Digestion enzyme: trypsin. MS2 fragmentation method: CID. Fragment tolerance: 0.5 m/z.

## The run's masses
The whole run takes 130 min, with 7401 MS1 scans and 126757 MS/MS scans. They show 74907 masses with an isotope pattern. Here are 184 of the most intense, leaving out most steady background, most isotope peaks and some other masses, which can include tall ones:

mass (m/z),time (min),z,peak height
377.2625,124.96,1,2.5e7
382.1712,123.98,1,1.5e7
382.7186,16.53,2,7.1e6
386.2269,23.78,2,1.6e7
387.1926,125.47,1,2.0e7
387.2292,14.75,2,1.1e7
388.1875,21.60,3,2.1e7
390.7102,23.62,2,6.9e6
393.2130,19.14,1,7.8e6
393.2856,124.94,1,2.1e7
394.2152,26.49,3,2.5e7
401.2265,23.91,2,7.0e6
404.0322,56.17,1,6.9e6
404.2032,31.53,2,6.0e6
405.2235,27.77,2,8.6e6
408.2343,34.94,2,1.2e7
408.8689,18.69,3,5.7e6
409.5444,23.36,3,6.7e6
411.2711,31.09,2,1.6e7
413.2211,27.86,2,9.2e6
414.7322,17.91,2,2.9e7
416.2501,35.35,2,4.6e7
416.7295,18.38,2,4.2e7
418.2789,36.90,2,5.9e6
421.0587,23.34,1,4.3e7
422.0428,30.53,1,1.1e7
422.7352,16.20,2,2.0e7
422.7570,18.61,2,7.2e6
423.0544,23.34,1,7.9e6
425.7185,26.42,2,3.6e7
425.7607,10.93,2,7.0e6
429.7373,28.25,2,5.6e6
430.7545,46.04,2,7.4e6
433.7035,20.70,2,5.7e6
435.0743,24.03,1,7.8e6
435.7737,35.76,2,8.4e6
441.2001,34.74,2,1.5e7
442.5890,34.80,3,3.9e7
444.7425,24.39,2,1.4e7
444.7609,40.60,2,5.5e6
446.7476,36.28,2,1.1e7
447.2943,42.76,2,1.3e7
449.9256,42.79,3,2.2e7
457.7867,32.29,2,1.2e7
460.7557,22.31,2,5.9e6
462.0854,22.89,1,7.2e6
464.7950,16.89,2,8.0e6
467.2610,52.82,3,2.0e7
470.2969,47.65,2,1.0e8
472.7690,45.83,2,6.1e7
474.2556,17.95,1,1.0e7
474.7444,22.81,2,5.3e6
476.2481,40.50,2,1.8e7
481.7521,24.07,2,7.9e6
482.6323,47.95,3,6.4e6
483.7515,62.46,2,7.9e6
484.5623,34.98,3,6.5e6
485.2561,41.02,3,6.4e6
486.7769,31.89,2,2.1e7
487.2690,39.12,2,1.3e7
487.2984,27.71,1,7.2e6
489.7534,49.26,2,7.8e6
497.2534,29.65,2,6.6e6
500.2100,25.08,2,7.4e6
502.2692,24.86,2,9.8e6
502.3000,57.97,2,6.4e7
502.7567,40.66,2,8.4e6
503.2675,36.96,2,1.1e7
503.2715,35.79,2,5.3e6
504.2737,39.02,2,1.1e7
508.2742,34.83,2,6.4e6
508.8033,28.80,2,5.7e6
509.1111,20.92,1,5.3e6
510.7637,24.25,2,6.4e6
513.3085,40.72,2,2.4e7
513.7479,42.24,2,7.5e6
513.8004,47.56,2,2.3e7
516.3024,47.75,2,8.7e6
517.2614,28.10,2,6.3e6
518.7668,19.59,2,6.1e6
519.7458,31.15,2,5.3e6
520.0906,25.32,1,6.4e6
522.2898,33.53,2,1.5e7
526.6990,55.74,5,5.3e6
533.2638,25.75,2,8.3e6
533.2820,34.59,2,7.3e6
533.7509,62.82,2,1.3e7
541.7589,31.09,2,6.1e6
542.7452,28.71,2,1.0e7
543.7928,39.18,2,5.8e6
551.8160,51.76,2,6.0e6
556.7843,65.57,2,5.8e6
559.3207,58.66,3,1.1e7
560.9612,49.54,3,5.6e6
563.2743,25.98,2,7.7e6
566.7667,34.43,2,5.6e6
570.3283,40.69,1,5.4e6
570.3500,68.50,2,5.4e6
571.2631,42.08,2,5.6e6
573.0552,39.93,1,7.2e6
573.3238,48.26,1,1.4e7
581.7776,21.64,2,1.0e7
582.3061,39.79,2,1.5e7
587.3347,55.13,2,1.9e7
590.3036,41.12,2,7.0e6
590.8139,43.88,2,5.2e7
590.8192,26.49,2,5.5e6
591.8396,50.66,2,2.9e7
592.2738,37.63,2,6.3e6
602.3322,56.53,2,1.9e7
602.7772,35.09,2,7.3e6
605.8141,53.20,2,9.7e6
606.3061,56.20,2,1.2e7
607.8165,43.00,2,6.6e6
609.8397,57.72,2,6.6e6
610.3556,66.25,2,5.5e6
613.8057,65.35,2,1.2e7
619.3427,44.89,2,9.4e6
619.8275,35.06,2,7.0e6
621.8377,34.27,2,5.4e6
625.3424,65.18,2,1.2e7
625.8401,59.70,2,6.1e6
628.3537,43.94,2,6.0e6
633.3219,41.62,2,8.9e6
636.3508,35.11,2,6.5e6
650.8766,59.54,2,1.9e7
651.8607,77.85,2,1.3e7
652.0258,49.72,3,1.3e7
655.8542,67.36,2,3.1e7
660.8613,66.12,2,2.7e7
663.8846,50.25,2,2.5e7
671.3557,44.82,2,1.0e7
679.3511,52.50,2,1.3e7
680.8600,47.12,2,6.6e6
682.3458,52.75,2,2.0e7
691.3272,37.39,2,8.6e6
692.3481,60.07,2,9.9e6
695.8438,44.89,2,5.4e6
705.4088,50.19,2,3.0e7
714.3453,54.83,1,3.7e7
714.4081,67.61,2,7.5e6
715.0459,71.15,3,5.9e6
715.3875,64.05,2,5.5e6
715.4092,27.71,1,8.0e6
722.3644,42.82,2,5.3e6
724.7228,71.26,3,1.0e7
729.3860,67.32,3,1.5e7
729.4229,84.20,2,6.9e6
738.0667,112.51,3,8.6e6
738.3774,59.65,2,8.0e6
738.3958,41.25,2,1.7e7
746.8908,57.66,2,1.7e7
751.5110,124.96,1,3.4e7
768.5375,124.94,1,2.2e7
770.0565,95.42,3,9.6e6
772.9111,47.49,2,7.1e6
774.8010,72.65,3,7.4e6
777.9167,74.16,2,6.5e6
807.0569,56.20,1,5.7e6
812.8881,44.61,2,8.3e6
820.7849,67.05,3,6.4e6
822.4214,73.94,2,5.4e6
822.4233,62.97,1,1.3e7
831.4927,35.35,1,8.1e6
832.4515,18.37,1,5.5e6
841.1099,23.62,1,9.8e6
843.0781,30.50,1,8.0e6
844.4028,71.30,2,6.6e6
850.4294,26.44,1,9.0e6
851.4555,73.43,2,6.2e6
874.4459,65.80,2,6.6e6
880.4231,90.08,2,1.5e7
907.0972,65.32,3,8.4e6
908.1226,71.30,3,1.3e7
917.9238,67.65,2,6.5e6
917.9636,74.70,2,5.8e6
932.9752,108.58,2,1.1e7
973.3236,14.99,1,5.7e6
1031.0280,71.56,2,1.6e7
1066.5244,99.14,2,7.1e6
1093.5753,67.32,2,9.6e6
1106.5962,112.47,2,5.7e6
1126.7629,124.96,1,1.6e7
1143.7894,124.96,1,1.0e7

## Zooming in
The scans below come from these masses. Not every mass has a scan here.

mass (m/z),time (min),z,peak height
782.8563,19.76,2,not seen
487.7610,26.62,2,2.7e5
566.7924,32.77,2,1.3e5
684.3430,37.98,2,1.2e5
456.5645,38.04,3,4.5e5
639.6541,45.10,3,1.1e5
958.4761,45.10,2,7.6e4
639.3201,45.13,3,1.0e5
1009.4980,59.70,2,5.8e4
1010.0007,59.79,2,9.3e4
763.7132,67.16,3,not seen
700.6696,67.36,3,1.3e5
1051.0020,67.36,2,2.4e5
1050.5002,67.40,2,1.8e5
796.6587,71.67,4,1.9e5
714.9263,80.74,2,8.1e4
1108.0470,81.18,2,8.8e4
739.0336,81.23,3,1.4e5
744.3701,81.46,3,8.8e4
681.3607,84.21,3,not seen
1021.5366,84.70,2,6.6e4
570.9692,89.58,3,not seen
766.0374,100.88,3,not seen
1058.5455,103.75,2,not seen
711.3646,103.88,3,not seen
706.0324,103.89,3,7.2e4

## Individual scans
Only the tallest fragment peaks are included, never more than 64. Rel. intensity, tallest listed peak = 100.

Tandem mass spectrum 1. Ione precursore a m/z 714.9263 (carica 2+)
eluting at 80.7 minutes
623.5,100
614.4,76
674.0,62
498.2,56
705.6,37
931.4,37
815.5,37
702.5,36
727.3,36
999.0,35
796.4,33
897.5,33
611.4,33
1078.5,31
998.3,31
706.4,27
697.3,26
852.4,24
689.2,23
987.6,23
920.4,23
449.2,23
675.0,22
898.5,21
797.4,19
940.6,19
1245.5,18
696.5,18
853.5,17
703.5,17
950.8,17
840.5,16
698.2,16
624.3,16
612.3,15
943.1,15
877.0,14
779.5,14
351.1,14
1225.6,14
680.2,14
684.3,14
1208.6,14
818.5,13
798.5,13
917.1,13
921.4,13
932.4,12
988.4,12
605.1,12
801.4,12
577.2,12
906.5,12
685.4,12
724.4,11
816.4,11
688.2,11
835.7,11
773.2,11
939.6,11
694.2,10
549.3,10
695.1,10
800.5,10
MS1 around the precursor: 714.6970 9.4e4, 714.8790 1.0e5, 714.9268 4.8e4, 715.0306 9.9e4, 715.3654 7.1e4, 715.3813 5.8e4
Assignment: GSALLFLLPQELK (prob. 0.90)
Ion assignments: 614.4: y5, 684.3: b7-H2O, 702.5: b7, 703.5: b7 isotope, 705.6: precursor-H2O^2, 727.3: y6, 815.5: b8, 816.4: b8 isotope, 840.5: y7, 987.6: y8, 988.4: y8 isotope

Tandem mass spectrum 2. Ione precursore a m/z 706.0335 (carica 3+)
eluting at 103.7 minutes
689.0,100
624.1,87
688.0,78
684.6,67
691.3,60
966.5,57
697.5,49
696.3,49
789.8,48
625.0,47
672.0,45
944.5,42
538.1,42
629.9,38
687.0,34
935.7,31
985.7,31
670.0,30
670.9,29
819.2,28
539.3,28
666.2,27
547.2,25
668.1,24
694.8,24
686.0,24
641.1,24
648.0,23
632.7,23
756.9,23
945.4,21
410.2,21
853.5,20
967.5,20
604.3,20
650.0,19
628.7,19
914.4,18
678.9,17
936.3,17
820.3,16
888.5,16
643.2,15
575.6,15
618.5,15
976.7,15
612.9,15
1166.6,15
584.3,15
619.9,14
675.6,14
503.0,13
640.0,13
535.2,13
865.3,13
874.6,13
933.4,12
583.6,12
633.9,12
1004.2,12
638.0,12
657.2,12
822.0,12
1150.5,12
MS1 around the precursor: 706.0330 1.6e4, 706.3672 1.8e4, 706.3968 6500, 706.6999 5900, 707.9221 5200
Assignment: IDPLVSDLLSMLQSGDDAVK (prob. 0.99)
Ion assignments: 410.2: y8^2, 538.1: b5, 547.2: y5, 575.6: y11^2, 604.3: y6, 632.7: y12^2, 689.0: y13^2, 691.3: y7, 756.9: b14^2, 789.8: y15^2, 819.2: y8, 820.3: y8 isotope, 853.5: b8, 914.4: y9-H2O, 935.7: b18^2 or y18-H2O^2, 944.5: y18^2, 966.5: b9, 967.5: b9 isotope, 985.7: b19^2, 1150.5: y11

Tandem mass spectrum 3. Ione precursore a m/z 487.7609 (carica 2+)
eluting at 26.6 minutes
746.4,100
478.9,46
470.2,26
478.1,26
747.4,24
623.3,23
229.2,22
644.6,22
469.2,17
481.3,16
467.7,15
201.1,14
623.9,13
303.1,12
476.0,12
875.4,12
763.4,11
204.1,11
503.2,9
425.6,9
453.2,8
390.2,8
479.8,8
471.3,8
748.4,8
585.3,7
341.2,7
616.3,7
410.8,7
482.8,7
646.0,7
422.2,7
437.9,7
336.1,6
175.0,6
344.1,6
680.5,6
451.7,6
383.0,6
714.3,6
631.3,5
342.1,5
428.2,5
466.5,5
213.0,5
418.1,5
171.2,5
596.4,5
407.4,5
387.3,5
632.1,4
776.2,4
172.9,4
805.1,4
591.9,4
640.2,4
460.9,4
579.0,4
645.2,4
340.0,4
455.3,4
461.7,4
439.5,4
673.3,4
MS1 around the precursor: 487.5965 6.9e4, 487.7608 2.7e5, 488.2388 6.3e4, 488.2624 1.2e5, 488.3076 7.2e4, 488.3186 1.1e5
Assignment: VEDQLSVGK (prob. 0.99)
Ion assignments: 201.1: a2, 204.1: y2, 229.2: b2, 303.1: y3, 344.1: b3, 390.2: y4, 478.9: precursor-H2O^2, 503.2: y5, 585.3: b5, 631.3: y6, 746.4: y7, 747.4: y7 isotope, 875.4: y8

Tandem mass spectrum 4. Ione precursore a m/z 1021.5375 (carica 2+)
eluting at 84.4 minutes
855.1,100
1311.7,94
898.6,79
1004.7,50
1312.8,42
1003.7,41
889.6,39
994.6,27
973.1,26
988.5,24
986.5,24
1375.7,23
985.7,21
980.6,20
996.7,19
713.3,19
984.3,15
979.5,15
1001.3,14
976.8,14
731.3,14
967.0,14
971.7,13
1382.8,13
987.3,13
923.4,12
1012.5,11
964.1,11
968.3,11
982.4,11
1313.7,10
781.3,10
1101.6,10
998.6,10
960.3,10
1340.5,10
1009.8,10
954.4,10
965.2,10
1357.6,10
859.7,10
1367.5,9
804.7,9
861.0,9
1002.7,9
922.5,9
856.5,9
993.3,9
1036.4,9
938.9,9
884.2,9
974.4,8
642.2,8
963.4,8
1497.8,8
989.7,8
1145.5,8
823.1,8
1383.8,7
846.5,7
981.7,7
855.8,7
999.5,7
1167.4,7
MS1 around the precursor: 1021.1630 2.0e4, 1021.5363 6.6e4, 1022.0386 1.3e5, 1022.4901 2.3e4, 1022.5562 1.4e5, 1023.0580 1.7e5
Assignment: VFSPNDAPLLEEDLEILK (prob. 0.99)
Ion assignments: 642.2: b6-H2O, 713.3: b7-H2O, 731.3: b7, 855.1: y15^2, 859.7: y7, 889.6: y16-H2O^2, 898.6: y16^2, 988.5: y8, 989.7: y8 isotope, 1012.5: precursor-H2O^2, 1101.6: y9, 1311.7: y11, 1312.8: y11 isotope, 1382.8: y12, 1383.8: y12 isotope, 1497.8: y13

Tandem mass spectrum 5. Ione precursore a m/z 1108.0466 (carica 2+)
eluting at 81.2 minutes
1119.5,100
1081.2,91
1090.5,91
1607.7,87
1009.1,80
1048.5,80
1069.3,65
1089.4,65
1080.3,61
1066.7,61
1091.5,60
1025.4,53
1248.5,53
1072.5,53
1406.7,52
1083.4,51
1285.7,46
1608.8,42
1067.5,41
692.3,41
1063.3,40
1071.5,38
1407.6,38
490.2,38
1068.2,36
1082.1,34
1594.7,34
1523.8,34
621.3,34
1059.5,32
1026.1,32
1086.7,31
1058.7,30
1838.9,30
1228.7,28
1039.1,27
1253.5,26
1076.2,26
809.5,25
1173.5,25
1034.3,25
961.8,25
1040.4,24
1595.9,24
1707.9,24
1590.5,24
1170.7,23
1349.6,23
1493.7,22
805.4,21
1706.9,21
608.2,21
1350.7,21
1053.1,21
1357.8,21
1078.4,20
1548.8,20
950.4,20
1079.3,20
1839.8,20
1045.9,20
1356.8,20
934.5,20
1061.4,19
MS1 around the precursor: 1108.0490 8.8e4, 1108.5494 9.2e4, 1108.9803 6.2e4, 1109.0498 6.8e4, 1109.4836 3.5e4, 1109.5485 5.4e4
Assignment: VVYFVNSGTEANELAMLMAR (prob. 0.99)
Ion assignments: 490.2: y4, 608.2: b5, 621.3: y5, 692.3: y6, 805.4: y7, 809.5: b7, 934.5: y8, 950.4: b9-NH3, 1009.1: y18^2, 1048.5: y9, 1058.7: y19^2, 1078.4: b10-H2O, 1119.5: y10, 1248.5: y11, 1253.5: a12, 1349.6: y12, 1350.7: y12 isotope, 1406.7: y13, 1407.6: y13 isotope, 1493.7: y14, 1523.8: b14, 1594.7: b15, 1595.9: b15 isotope, 1607.7: y15, 1608.8: y15 isotope, 1706.9: y16, 1707.9: y16 isotope, 1838.9: b17, 1839.8: b17 isotope

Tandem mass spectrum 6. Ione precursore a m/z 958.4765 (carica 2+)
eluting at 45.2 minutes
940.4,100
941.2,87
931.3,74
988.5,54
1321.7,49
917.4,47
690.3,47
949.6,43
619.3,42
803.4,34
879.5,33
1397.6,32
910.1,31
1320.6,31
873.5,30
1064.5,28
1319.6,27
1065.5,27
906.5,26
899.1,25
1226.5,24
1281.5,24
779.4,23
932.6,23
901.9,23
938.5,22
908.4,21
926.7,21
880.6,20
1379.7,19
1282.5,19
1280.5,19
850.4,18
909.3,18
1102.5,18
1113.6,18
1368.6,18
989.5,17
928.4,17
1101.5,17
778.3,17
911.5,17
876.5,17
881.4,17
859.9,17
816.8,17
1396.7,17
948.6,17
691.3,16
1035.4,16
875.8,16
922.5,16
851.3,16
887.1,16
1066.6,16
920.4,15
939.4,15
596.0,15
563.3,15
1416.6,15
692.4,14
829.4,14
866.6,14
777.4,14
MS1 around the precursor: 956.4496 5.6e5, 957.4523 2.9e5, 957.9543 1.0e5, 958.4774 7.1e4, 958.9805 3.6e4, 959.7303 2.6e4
Assignment: VASNQGEELGQIAASNATR (prob. 0.99)
Ion assignments: 619.3: y6, 690.3: y7, 691.3: y7 isotope, 803.4: y8, 873.5: y17^2, 911.5: b9-NH3, 928.4: b9, 931.3: y9, 949.6: precursor-H2O^2, 988.5: y10, 989.5: y10 isotope, 1101.5: y11, 1113.6: b11, 1226.5: b12, 1280.5: b13-NH3, 1368.6: b14, 1416.6: y14

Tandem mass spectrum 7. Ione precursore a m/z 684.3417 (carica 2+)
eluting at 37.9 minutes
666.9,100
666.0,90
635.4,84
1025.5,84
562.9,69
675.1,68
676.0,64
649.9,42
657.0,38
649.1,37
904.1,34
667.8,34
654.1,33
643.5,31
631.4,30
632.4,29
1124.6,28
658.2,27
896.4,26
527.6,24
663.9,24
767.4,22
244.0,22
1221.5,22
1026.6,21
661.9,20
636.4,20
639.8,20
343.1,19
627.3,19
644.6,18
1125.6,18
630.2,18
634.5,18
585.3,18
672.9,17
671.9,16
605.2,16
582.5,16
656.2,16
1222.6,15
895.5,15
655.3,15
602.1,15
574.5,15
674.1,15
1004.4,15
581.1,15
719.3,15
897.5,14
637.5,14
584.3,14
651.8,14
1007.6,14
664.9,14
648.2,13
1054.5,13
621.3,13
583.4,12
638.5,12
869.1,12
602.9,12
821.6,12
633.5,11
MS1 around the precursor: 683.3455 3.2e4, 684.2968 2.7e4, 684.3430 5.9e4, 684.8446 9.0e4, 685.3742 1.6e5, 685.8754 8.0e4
Assignment: NEVEELQELHK (prob. 0.99)
Ion assignments: 244.0: b2, 343.1: b3, 562.9: y9^2, 627.3: y10^2, 675.1: precursor-H2O^2, 767.4: y6, 896.4: y7, 897.5: y7 isotope, 1025.5: y8, 1026.6: y8 isotope, 1124.6: y9, 1125.6: y9 isotope, 1221.5: b10, 1222.6: b10 isotope

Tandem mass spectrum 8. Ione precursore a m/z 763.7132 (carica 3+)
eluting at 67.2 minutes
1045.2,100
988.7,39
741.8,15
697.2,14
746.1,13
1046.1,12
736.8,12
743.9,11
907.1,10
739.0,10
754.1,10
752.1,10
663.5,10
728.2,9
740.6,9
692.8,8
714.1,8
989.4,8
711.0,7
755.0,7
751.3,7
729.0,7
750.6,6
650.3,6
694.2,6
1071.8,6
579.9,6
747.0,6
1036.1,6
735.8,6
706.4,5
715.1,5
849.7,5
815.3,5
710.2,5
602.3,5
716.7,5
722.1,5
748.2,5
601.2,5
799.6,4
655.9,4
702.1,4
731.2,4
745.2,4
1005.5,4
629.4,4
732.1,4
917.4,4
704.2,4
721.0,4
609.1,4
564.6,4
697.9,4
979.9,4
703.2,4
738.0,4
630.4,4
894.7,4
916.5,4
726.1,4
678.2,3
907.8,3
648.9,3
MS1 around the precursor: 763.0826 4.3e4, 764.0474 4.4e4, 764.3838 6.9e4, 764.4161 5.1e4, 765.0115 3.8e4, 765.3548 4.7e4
Assignment: TVLYDTDAGLLHSMPC(+57.02)LGTPK (prob. 0.55)
Ion assignments: 741.8: y14^2, 907.1: y17^2, 988.7: y18^2, 1045.2: y19^2

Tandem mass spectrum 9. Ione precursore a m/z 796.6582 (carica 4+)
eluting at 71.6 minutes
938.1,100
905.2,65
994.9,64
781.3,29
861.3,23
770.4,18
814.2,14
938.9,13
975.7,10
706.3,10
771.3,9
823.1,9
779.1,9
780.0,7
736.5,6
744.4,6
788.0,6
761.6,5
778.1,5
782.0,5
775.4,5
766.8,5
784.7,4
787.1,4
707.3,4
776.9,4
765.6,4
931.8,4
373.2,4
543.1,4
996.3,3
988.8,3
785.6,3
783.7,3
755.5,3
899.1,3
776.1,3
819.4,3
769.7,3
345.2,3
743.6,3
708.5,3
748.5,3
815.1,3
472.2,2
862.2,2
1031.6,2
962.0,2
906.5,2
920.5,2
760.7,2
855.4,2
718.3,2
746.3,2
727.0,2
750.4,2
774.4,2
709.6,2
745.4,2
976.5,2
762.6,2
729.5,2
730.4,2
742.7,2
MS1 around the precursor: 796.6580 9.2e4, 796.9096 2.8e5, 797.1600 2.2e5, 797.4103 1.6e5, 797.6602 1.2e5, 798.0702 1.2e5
Assignment: TTGIVMDSGDGVSHTVPIYEGFTLPHAIIR (prob. 0.99)
Ion assignments: 373.2: b4, 706.3: y6, 707.3: y6 isotope, 718.3: b7, 770.4: b16-H2O^2, 779.1: b16^2, 814.2: y14^2, 823.1: y23^3, 861.3: y24^3, 920.5: y8, 938.1: y26^3, 975.7: y27^3, 994.9: y28^3

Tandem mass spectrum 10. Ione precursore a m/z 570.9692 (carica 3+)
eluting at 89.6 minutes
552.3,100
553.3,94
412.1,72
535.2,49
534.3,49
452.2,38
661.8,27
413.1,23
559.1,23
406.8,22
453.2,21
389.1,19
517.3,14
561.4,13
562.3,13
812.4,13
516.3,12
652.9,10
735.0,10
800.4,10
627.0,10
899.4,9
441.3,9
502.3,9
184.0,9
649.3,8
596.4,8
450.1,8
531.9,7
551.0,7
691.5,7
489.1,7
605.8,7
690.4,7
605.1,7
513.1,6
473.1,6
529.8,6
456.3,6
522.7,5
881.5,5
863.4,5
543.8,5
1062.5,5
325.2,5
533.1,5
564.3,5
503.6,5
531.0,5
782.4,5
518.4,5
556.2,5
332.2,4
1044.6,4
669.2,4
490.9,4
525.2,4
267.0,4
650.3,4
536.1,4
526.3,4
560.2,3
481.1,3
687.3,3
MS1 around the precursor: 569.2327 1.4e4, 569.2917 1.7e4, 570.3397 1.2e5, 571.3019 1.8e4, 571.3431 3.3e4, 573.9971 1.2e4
Assignment: ELSEDLLVYFIGQGK (prob. 0.99)
Ion assignments: 325.2: y6^2, 332.2: y3, 389.1: y4, 406.8: y7^2, 441.3: b8-H2O^2 or b4-H2O, 456.3: y8^2, 502.3: y5, 522.7: b9-H2O^2, 531.9: b9^2, 556.2: b5-H2O, 627.0: y11^2, 649.3: y6, 650.3: y6 isotope, 652.9: b11-H2O^2, 661.8: b11^2, 687.3: b6, 690.4: b12^2, 691.5: y12^2, 735.0: y13^2, 800.4: b7, 812.4: y7, 899.4: b8, 1062.5: b9

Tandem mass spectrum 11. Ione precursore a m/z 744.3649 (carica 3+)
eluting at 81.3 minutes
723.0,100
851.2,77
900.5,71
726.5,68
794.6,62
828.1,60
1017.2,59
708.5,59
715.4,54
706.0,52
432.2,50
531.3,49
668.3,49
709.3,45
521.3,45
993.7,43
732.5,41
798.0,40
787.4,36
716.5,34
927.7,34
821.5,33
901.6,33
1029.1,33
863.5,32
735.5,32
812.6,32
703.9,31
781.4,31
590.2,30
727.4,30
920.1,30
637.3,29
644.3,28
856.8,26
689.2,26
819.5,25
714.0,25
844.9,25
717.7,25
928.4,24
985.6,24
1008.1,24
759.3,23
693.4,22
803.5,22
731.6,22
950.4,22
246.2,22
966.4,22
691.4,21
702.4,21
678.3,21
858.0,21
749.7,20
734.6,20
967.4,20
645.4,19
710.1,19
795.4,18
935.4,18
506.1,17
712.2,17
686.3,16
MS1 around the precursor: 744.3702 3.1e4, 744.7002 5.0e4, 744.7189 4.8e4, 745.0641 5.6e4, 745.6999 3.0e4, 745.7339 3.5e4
Against scan 5, the neutral mass is about 15.99 Da heavier. Shifted by that mass: scan 5's y4 to 506.1, y5 to 637.3, y6 to 708.5, y7 to 821.5, y8 to 950.4.
Assignment: VVYFVNSGTEANELAMLM(+15.99)AR (prob. 0.90); VVYFVNSGTEANELAM(+15.99)LMAR (prob. 0.10)
Ion assignments (top candidate): 246.2: y2, 506.1: y4, 637.3: y5, 706.0: b13^2, 708.5: y6, 712.2: y13^2, 798.0: b15^2, 803.5: y7-H2O or y15-H2O^2, 812.6: y15^2, 821.5: y7, 863.5: b16^2, 920.1: b17^2, 935.4: y17^2, 950.4: y8, 993.7: b18^2, 1017.2: y18^2, 1029.1: b19^2

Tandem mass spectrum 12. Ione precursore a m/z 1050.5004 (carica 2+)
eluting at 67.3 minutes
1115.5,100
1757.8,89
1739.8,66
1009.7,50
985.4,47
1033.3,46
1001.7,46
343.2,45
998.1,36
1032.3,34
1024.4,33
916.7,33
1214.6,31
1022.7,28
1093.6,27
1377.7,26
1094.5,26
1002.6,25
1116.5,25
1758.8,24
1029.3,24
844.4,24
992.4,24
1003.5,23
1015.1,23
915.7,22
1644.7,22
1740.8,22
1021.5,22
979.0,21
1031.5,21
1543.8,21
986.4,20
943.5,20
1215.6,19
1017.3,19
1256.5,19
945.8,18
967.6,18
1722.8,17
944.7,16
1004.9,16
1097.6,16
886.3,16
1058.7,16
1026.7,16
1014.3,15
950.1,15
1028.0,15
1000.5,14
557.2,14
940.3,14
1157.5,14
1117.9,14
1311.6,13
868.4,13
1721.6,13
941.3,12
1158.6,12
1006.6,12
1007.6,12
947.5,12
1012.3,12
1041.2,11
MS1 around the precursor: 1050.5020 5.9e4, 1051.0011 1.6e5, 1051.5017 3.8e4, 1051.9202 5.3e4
Assignment: AMLDEYYVGDVDTATIPAR (prob. 0.99)
Ion assignments: 343.2: y3, 557.2: y5, 844.4: y8, 868.4: b7-H2O, 886.3: b7, 943.5: y9, 985.4: b8, 986.4: b8 isotope, 1015.1: y18^2, 1024.4: b9-H2O, 1115.5: y11, 1116.5: y11 isotope, 1157.5: b10, 1158.6: b10 isotope, 1214.6: y12, 1215.6: y12 isotope, 1256.5: b11, 1377.7: y13, 1644.7: b15, 1739.8: b16-H2O, 1740.8: b16-H2O isotope, 1757.8: b16, 1758.8: b16 isotope

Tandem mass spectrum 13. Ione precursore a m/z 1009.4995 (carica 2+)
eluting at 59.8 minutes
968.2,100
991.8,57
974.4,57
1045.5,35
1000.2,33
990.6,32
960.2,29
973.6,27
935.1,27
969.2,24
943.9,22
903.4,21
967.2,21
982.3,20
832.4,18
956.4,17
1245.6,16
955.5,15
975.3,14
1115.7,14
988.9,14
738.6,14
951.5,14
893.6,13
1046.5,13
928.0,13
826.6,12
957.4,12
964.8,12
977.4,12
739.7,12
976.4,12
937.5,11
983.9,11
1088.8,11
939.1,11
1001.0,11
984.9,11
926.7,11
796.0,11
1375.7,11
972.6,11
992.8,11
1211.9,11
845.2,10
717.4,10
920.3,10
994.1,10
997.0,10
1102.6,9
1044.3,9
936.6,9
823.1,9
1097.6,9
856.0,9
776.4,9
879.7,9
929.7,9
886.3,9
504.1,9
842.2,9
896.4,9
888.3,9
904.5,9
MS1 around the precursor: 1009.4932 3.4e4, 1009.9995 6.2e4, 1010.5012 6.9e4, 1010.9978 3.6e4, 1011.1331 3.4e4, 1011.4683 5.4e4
Assignment: LQTSDVETVAAADNVKDEL (prob. 0.99)
Ion assignments: 504.1: y4, 717.4: y6, 832.4: y7, 903.4: y8, 904.5: y8 isotope, 955.5: b9-H2O, 956.4: b9-NH3, 973.6: b9, 974.4: y9, 975.3: y9 isotope, 1000.2: precursor-H2O^2, 1045.5: y10, 1046.5: y10 isotope, 1097.6: b11-H2O, 1245.6: y12

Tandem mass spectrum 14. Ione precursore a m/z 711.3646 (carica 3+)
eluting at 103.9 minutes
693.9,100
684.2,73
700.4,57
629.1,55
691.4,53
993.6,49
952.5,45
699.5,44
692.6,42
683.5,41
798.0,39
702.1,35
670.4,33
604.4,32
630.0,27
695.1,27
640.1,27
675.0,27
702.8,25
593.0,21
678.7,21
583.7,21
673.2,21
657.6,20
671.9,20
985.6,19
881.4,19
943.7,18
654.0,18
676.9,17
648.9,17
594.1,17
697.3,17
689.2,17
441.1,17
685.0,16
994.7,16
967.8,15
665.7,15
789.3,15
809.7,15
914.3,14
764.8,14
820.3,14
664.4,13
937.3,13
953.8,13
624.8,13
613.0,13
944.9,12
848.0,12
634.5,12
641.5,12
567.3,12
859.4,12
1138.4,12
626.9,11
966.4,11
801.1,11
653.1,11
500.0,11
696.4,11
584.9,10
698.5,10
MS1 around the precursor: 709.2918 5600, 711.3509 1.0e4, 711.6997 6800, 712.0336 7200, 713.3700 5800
Compared with scan 2, this peptide measures about 15.99 Da heavier. Recurring here: that scan's b9, y6 and y7. Shifted by that mass, divided by the ion's charge: scan 2's b19^2 to 993.6, y11^2 to 583.7, y15^2 to 798.0, y18^2 to 952.5.
Assignment: IDPLVSDLLSM(+15.99)LQSGDDAVK (prob. 0.90)
Ion assignments: 583.7: y11^2, 604.4: y6, 657.6: b12^2, 691.4: y7, 798.0: y15^2, 952.5: y18^2, 966.4: b9, 993.6: b19^2

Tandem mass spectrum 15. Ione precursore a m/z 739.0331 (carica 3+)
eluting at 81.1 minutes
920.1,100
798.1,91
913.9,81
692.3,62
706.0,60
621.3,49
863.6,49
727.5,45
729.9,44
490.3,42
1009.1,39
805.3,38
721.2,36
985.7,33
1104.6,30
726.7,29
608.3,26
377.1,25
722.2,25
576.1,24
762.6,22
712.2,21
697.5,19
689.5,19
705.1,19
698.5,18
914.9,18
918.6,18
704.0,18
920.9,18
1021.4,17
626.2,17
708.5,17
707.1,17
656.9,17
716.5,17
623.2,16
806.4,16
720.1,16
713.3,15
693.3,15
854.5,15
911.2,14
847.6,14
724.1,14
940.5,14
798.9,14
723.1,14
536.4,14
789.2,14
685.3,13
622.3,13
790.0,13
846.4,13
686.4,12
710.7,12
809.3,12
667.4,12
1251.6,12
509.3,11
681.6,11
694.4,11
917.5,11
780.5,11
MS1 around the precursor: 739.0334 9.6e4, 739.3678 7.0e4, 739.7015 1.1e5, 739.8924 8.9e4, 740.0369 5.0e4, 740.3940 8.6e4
Same neutral mass as scan 5, at another charge and at about the same time. Shared peaks include scan 5's b5, b7, y4, y5, y6, y7 and y18^2.
Assignment: VVYFVNSGTEANELAMLMAR (prob. 0.99)
Ion assignments: 377.1: y3, 490.3: y4, 509.3: b4, 608.3: b5, 621.3: y5, 622.3: y5 isotope, 692.3: y6, 693.3: y6 isotope, 704.0: y13^2, 706.0: b13^2, 762.6: b14^2, 798.1: b15^2, 805.3: y7, 806.4: y7 isotope, 809.3: b7, 863.6: b16^2, 920.1: b17^2, 985.7: b18^2, 1009.1: y18^2

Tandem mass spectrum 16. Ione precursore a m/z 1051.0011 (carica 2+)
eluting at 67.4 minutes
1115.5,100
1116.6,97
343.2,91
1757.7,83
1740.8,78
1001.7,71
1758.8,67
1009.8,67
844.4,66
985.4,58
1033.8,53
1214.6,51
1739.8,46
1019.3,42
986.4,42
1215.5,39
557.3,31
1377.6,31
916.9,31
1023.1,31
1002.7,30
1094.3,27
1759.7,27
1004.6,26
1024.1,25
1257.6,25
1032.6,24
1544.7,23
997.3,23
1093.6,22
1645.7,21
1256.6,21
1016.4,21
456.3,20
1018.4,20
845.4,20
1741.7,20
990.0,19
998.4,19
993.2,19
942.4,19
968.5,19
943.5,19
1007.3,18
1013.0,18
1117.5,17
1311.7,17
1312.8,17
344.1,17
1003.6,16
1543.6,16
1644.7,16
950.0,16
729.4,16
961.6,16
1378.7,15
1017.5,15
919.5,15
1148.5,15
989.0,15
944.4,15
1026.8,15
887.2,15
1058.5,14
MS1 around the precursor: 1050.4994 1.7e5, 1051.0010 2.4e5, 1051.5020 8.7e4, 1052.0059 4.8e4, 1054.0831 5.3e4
Assignment: AMLDEYYVGDVDTATIPAR selected as M+1 (prob. 0.99)
Ion assignments: 343.2: y3, 456.3: y4, 557.3: y5, 729.4: y7, 844.4: y8, 845.4: y8 isotope, 943.5: y9, 950.0: y17^2, 985.4: b8, 986.4: b8 isotope, 1058.5: y10, 1115.5: y11, 1214.6: y12, 1215.5: y12 isotope, 1256.6: b11, 1377.6: y13, 1378.7: y13 isotope, 1543.6: b14, 1644.7: b15, 1739.8: b16-H2O, 1757.7: b16, 1758.8: b16 isotope

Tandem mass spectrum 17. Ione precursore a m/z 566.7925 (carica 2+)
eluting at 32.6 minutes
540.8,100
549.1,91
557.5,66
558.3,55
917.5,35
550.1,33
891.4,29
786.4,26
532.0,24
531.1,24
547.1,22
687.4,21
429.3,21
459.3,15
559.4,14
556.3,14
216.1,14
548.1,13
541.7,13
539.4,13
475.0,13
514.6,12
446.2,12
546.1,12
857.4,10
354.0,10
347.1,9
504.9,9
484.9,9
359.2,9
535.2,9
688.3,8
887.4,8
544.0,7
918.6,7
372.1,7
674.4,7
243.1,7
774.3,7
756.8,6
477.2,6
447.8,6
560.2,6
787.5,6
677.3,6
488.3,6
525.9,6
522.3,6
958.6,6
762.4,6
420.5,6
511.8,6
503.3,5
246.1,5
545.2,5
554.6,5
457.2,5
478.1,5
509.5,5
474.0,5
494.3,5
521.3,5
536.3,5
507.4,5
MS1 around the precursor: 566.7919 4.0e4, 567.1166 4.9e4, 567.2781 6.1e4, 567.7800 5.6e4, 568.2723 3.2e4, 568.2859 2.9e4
Assignment: SQMVQAELAR (prob. 0.99)
Ion assignments: 216.1: b2, 246.1: y2, 347.1: b3, 359.2: y3, 429.3: b4-NH3, 446.2: b4, 459.3: y8^2, 488.3: y4, 556.3: b5-H2O, 557.5: precursor-H2O^2, 687.4: y6, 688.3: y6 isotope, 774.3: b7, 786.4: y7, 787.5: y7 isotope, 887.4: b8, 917.5: y8, 918.6: y8 isotope, 958.6: b9

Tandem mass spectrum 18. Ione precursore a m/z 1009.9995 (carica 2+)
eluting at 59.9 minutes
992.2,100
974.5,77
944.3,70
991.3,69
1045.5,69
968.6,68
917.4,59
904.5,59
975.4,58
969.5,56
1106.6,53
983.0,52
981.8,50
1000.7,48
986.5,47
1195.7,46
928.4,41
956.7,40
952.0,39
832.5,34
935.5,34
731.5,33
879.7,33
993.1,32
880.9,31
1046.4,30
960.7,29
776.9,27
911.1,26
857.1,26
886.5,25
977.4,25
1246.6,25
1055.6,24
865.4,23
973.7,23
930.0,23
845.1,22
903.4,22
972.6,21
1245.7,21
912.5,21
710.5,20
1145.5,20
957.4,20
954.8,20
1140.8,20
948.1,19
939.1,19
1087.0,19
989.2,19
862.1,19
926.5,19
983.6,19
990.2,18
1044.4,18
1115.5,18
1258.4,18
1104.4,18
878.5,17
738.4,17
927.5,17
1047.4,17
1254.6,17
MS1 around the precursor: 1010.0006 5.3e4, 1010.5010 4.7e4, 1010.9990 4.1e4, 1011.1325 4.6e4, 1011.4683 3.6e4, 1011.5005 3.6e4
Assignment: LQTSDVETVAAADNVKDEL selected as M+1 (prob. 0.65)
Ion assignments: 832.5: y7, 886.5: y8-NH3, 903.4: y8, 973.7: b9, 974.5: y9, 975.4: y9 isotope, 1000.7: precursor-H2O^2, 1044.4: b10, 1045.5: y10, 1046.4: y10 isotope, 1115.5: b11, 1245.7: y12

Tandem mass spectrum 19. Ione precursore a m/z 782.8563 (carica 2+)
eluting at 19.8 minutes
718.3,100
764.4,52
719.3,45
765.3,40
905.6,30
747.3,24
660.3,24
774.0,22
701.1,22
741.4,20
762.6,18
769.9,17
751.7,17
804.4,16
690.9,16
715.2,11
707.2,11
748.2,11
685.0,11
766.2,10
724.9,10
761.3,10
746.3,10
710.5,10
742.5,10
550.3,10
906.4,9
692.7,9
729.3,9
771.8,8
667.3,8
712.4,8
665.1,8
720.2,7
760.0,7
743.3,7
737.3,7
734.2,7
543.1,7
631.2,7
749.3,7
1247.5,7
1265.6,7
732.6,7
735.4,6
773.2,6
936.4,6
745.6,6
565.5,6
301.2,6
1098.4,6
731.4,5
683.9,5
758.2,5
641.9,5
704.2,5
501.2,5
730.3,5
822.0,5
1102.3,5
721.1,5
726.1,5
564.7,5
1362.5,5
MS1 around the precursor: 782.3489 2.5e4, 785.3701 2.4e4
Assignment: TTDENVTGSTSGNPGK (prob. 0.99)
Ion assignments: 301.2: y3, 543.1: b5-H2O, 660.3: b6 or y7, 729.3: y8-H2O, 732.6: y15^2, 747.3: y8, 748.2: y8 isotope, 761.3: b7, 774.0: precursor-H2O^2, 804.4: y9, 905.6: y10 or b9, 1362.5: y14

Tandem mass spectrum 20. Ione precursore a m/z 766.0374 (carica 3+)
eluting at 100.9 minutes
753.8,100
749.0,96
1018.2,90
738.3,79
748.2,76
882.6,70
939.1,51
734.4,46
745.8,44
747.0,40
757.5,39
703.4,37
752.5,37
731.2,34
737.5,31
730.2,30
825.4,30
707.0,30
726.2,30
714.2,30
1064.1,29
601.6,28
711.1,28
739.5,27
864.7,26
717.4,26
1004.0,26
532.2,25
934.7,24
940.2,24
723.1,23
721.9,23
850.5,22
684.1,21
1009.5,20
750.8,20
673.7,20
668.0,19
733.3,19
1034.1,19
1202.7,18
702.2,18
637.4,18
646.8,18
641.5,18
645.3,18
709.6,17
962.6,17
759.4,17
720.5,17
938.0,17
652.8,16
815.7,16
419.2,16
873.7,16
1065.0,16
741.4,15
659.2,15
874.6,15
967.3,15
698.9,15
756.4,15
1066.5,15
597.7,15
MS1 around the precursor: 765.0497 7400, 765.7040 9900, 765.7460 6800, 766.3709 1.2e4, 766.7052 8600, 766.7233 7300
Assignment: FLPSDNNEIFDIMNLLEDR selected as M+1 (prob. 0.45); FIPSDNNEIFDIMNLLEDR selected as M+1 (prob. 0.45)
Ion assignments (top candidate): 419.2: y3, 532.2: y4, 645.3: y5, 646.8: b11^2, 703.4: b12^2, 741.4: y6-H2O, 759.4: y6, 882.6: b15^2, 939.1: b16^2, 1018.2: y17^2

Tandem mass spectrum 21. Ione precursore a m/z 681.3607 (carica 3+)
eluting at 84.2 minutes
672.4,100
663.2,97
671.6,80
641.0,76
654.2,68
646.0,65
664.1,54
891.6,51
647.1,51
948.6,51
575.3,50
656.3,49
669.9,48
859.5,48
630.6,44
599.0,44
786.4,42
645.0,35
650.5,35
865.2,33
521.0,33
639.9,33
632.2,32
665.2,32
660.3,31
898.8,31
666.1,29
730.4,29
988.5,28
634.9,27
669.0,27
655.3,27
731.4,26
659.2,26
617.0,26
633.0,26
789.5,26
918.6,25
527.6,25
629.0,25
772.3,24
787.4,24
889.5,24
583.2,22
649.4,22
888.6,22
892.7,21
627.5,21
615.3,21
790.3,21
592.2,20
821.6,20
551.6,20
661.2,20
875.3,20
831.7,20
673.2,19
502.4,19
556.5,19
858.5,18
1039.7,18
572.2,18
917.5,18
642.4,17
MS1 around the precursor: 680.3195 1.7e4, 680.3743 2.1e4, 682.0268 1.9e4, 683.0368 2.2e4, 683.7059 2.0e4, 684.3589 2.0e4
Same neutral mass as scan 4, in a different charge state and at about the same time. Recurring here: that scan's y7, y8 and y16^2.
Assignment: VFSPNDAPLLEEDLEILK (prob. 0.99)
Ion assignments: 502.4: y4, 551.6: y9^2, 615.3: y5, 656.3: y11^2, 660.3: b6, 730.4: y6, 859.5: y7, 898.8: y16^2, 948.6: b17^2, 988.5: y8

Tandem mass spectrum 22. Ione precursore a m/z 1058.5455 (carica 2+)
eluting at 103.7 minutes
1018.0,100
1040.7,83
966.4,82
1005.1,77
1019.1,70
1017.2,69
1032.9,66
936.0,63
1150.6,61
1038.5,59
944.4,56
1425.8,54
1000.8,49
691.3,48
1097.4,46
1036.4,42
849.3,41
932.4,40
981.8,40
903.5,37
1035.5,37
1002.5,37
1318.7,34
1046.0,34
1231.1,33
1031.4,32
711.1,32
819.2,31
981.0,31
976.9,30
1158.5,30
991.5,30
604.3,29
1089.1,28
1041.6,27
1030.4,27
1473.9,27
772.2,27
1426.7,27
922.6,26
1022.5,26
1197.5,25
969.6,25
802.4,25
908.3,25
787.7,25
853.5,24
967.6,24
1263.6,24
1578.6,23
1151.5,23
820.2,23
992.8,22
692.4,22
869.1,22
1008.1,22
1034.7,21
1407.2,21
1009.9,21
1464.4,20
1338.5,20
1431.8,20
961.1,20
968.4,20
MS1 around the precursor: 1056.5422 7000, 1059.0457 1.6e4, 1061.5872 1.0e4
Same neutral mass as scan 2, at another charge and at about the same time. Shared peaks include that scan's b8, b9, y6, y7, y8, y11 and y18^2.
Assignment: IDPLVSDLLSMLQSGDDAVK (prob. 0.90)
Ion assignments: 604.3: y6, 691.3: y7, 692.4: y7 isotope, 802.4: y8-NH3, 819.2: y8, 853.5: b8, 932.4: y9, 944.4: y18^2, 966.4: b9, 967.6: b9 isotope, 1035.5: b10-H2O, 1150.6: y11, 1151.5: y11 isotope, 1263.6: y12, 1425.8: b13, 1426.7: b13 isotope, 1578.6: y15

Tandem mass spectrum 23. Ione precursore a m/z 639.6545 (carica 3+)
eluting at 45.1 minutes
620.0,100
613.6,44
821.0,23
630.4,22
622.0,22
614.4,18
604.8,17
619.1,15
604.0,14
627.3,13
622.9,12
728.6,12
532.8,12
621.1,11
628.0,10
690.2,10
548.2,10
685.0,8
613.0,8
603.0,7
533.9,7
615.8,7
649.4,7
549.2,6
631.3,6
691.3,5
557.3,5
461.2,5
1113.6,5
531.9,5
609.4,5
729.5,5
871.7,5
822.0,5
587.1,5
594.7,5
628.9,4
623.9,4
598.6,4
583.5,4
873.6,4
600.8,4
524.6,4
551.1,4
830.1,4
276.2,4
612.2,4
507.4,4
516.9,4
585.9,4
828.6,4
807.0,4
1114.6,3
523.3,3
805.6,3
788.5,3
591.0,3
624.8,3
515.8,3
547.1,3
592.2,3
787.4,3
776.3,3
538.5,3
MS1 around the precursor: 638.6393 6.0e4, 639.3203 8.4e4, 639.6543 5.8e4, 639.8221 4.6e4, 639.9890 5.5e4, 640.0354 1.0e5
Assignment: VASNQGEELGQIAASNATR selected as M+1 (prob. 0.90)
Ion assignments: 276.2: y2, 461.2: y4, 548.2: y5, 604.8: b12-H2O^2, 613.6: b12^2, 615.8: y12^2, 619.1: y6, 685.0: b14^2, 690.2: y7, 691.3: y7 isotope, 728.6: b15^2, 821.0: b17^2 or y16-H2O^2, 1113.6: b11, 1114.6: b11 isotope

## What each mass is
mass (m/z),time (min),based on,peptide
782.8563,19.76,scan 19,TTDENVTGSTSGNPGK
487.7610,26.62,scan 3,VEDQLSVGK
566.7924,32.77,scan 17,SQMVQAELAR
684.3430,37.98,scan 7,NEVEELQELHK
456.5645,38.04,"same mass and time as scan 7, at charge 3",NEVEELQELHK
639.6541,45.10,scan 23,VASNQGEELGQIAASNATR selected as M+1
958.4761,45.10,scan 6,VASNQGEELGQIAASNATR
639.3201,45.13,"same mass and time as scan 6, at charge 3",VASNQGEELGQIAASNATR
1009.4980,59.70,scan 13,LQTSDVETVAAADNVKDEL
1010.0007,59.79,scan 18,LQTSDVETVAAADNVKDEL selected as M+1 (uncertain)
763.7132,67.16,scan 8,TVLYDTDAGLLHSMPC(+57.02)LGTPK (uncertain)
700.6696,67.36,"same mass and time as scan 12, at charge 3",AMLDEYYVGDVDTATIPAR
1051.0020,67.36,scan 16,AMLDEYYVGDVDTATIPAR selected as M+1
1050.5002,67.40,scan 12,AMLDEYYVGDVDTATIPAR
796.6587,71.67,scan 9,TTGIVMDSGDGVSHTVPIYEGFTLPHAIIR
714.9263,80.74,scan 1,GSALLFLLPQELK
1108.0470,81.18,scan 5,VVYFVNSGTEANELAMLMAR
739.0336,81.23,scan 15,VVYFVNSGTEANELAMLMAR
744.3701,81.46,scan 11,VVYFVNSGTEANELAMLM(+15.99)AR (site uncertain)
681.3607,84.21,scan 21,VFSPNDAPLLEEDLEILK
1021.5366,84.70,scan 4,VFSPNDAPLLEEDLEILK
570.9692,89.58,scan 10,ELSEDLLVYFIGQGK
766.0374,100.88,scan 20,FLPSDNNEIFDIMNLLEDR selected as M+1 (I or L uncertain)
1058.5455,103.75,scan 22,IDPLVSDLLSMLQSGDDAVK
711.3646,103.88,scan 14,IDPLVSDLLSM(+15.99)LQSGDDAVK
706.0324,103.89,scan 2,IDPLVSDLLSMLQSGDDAVK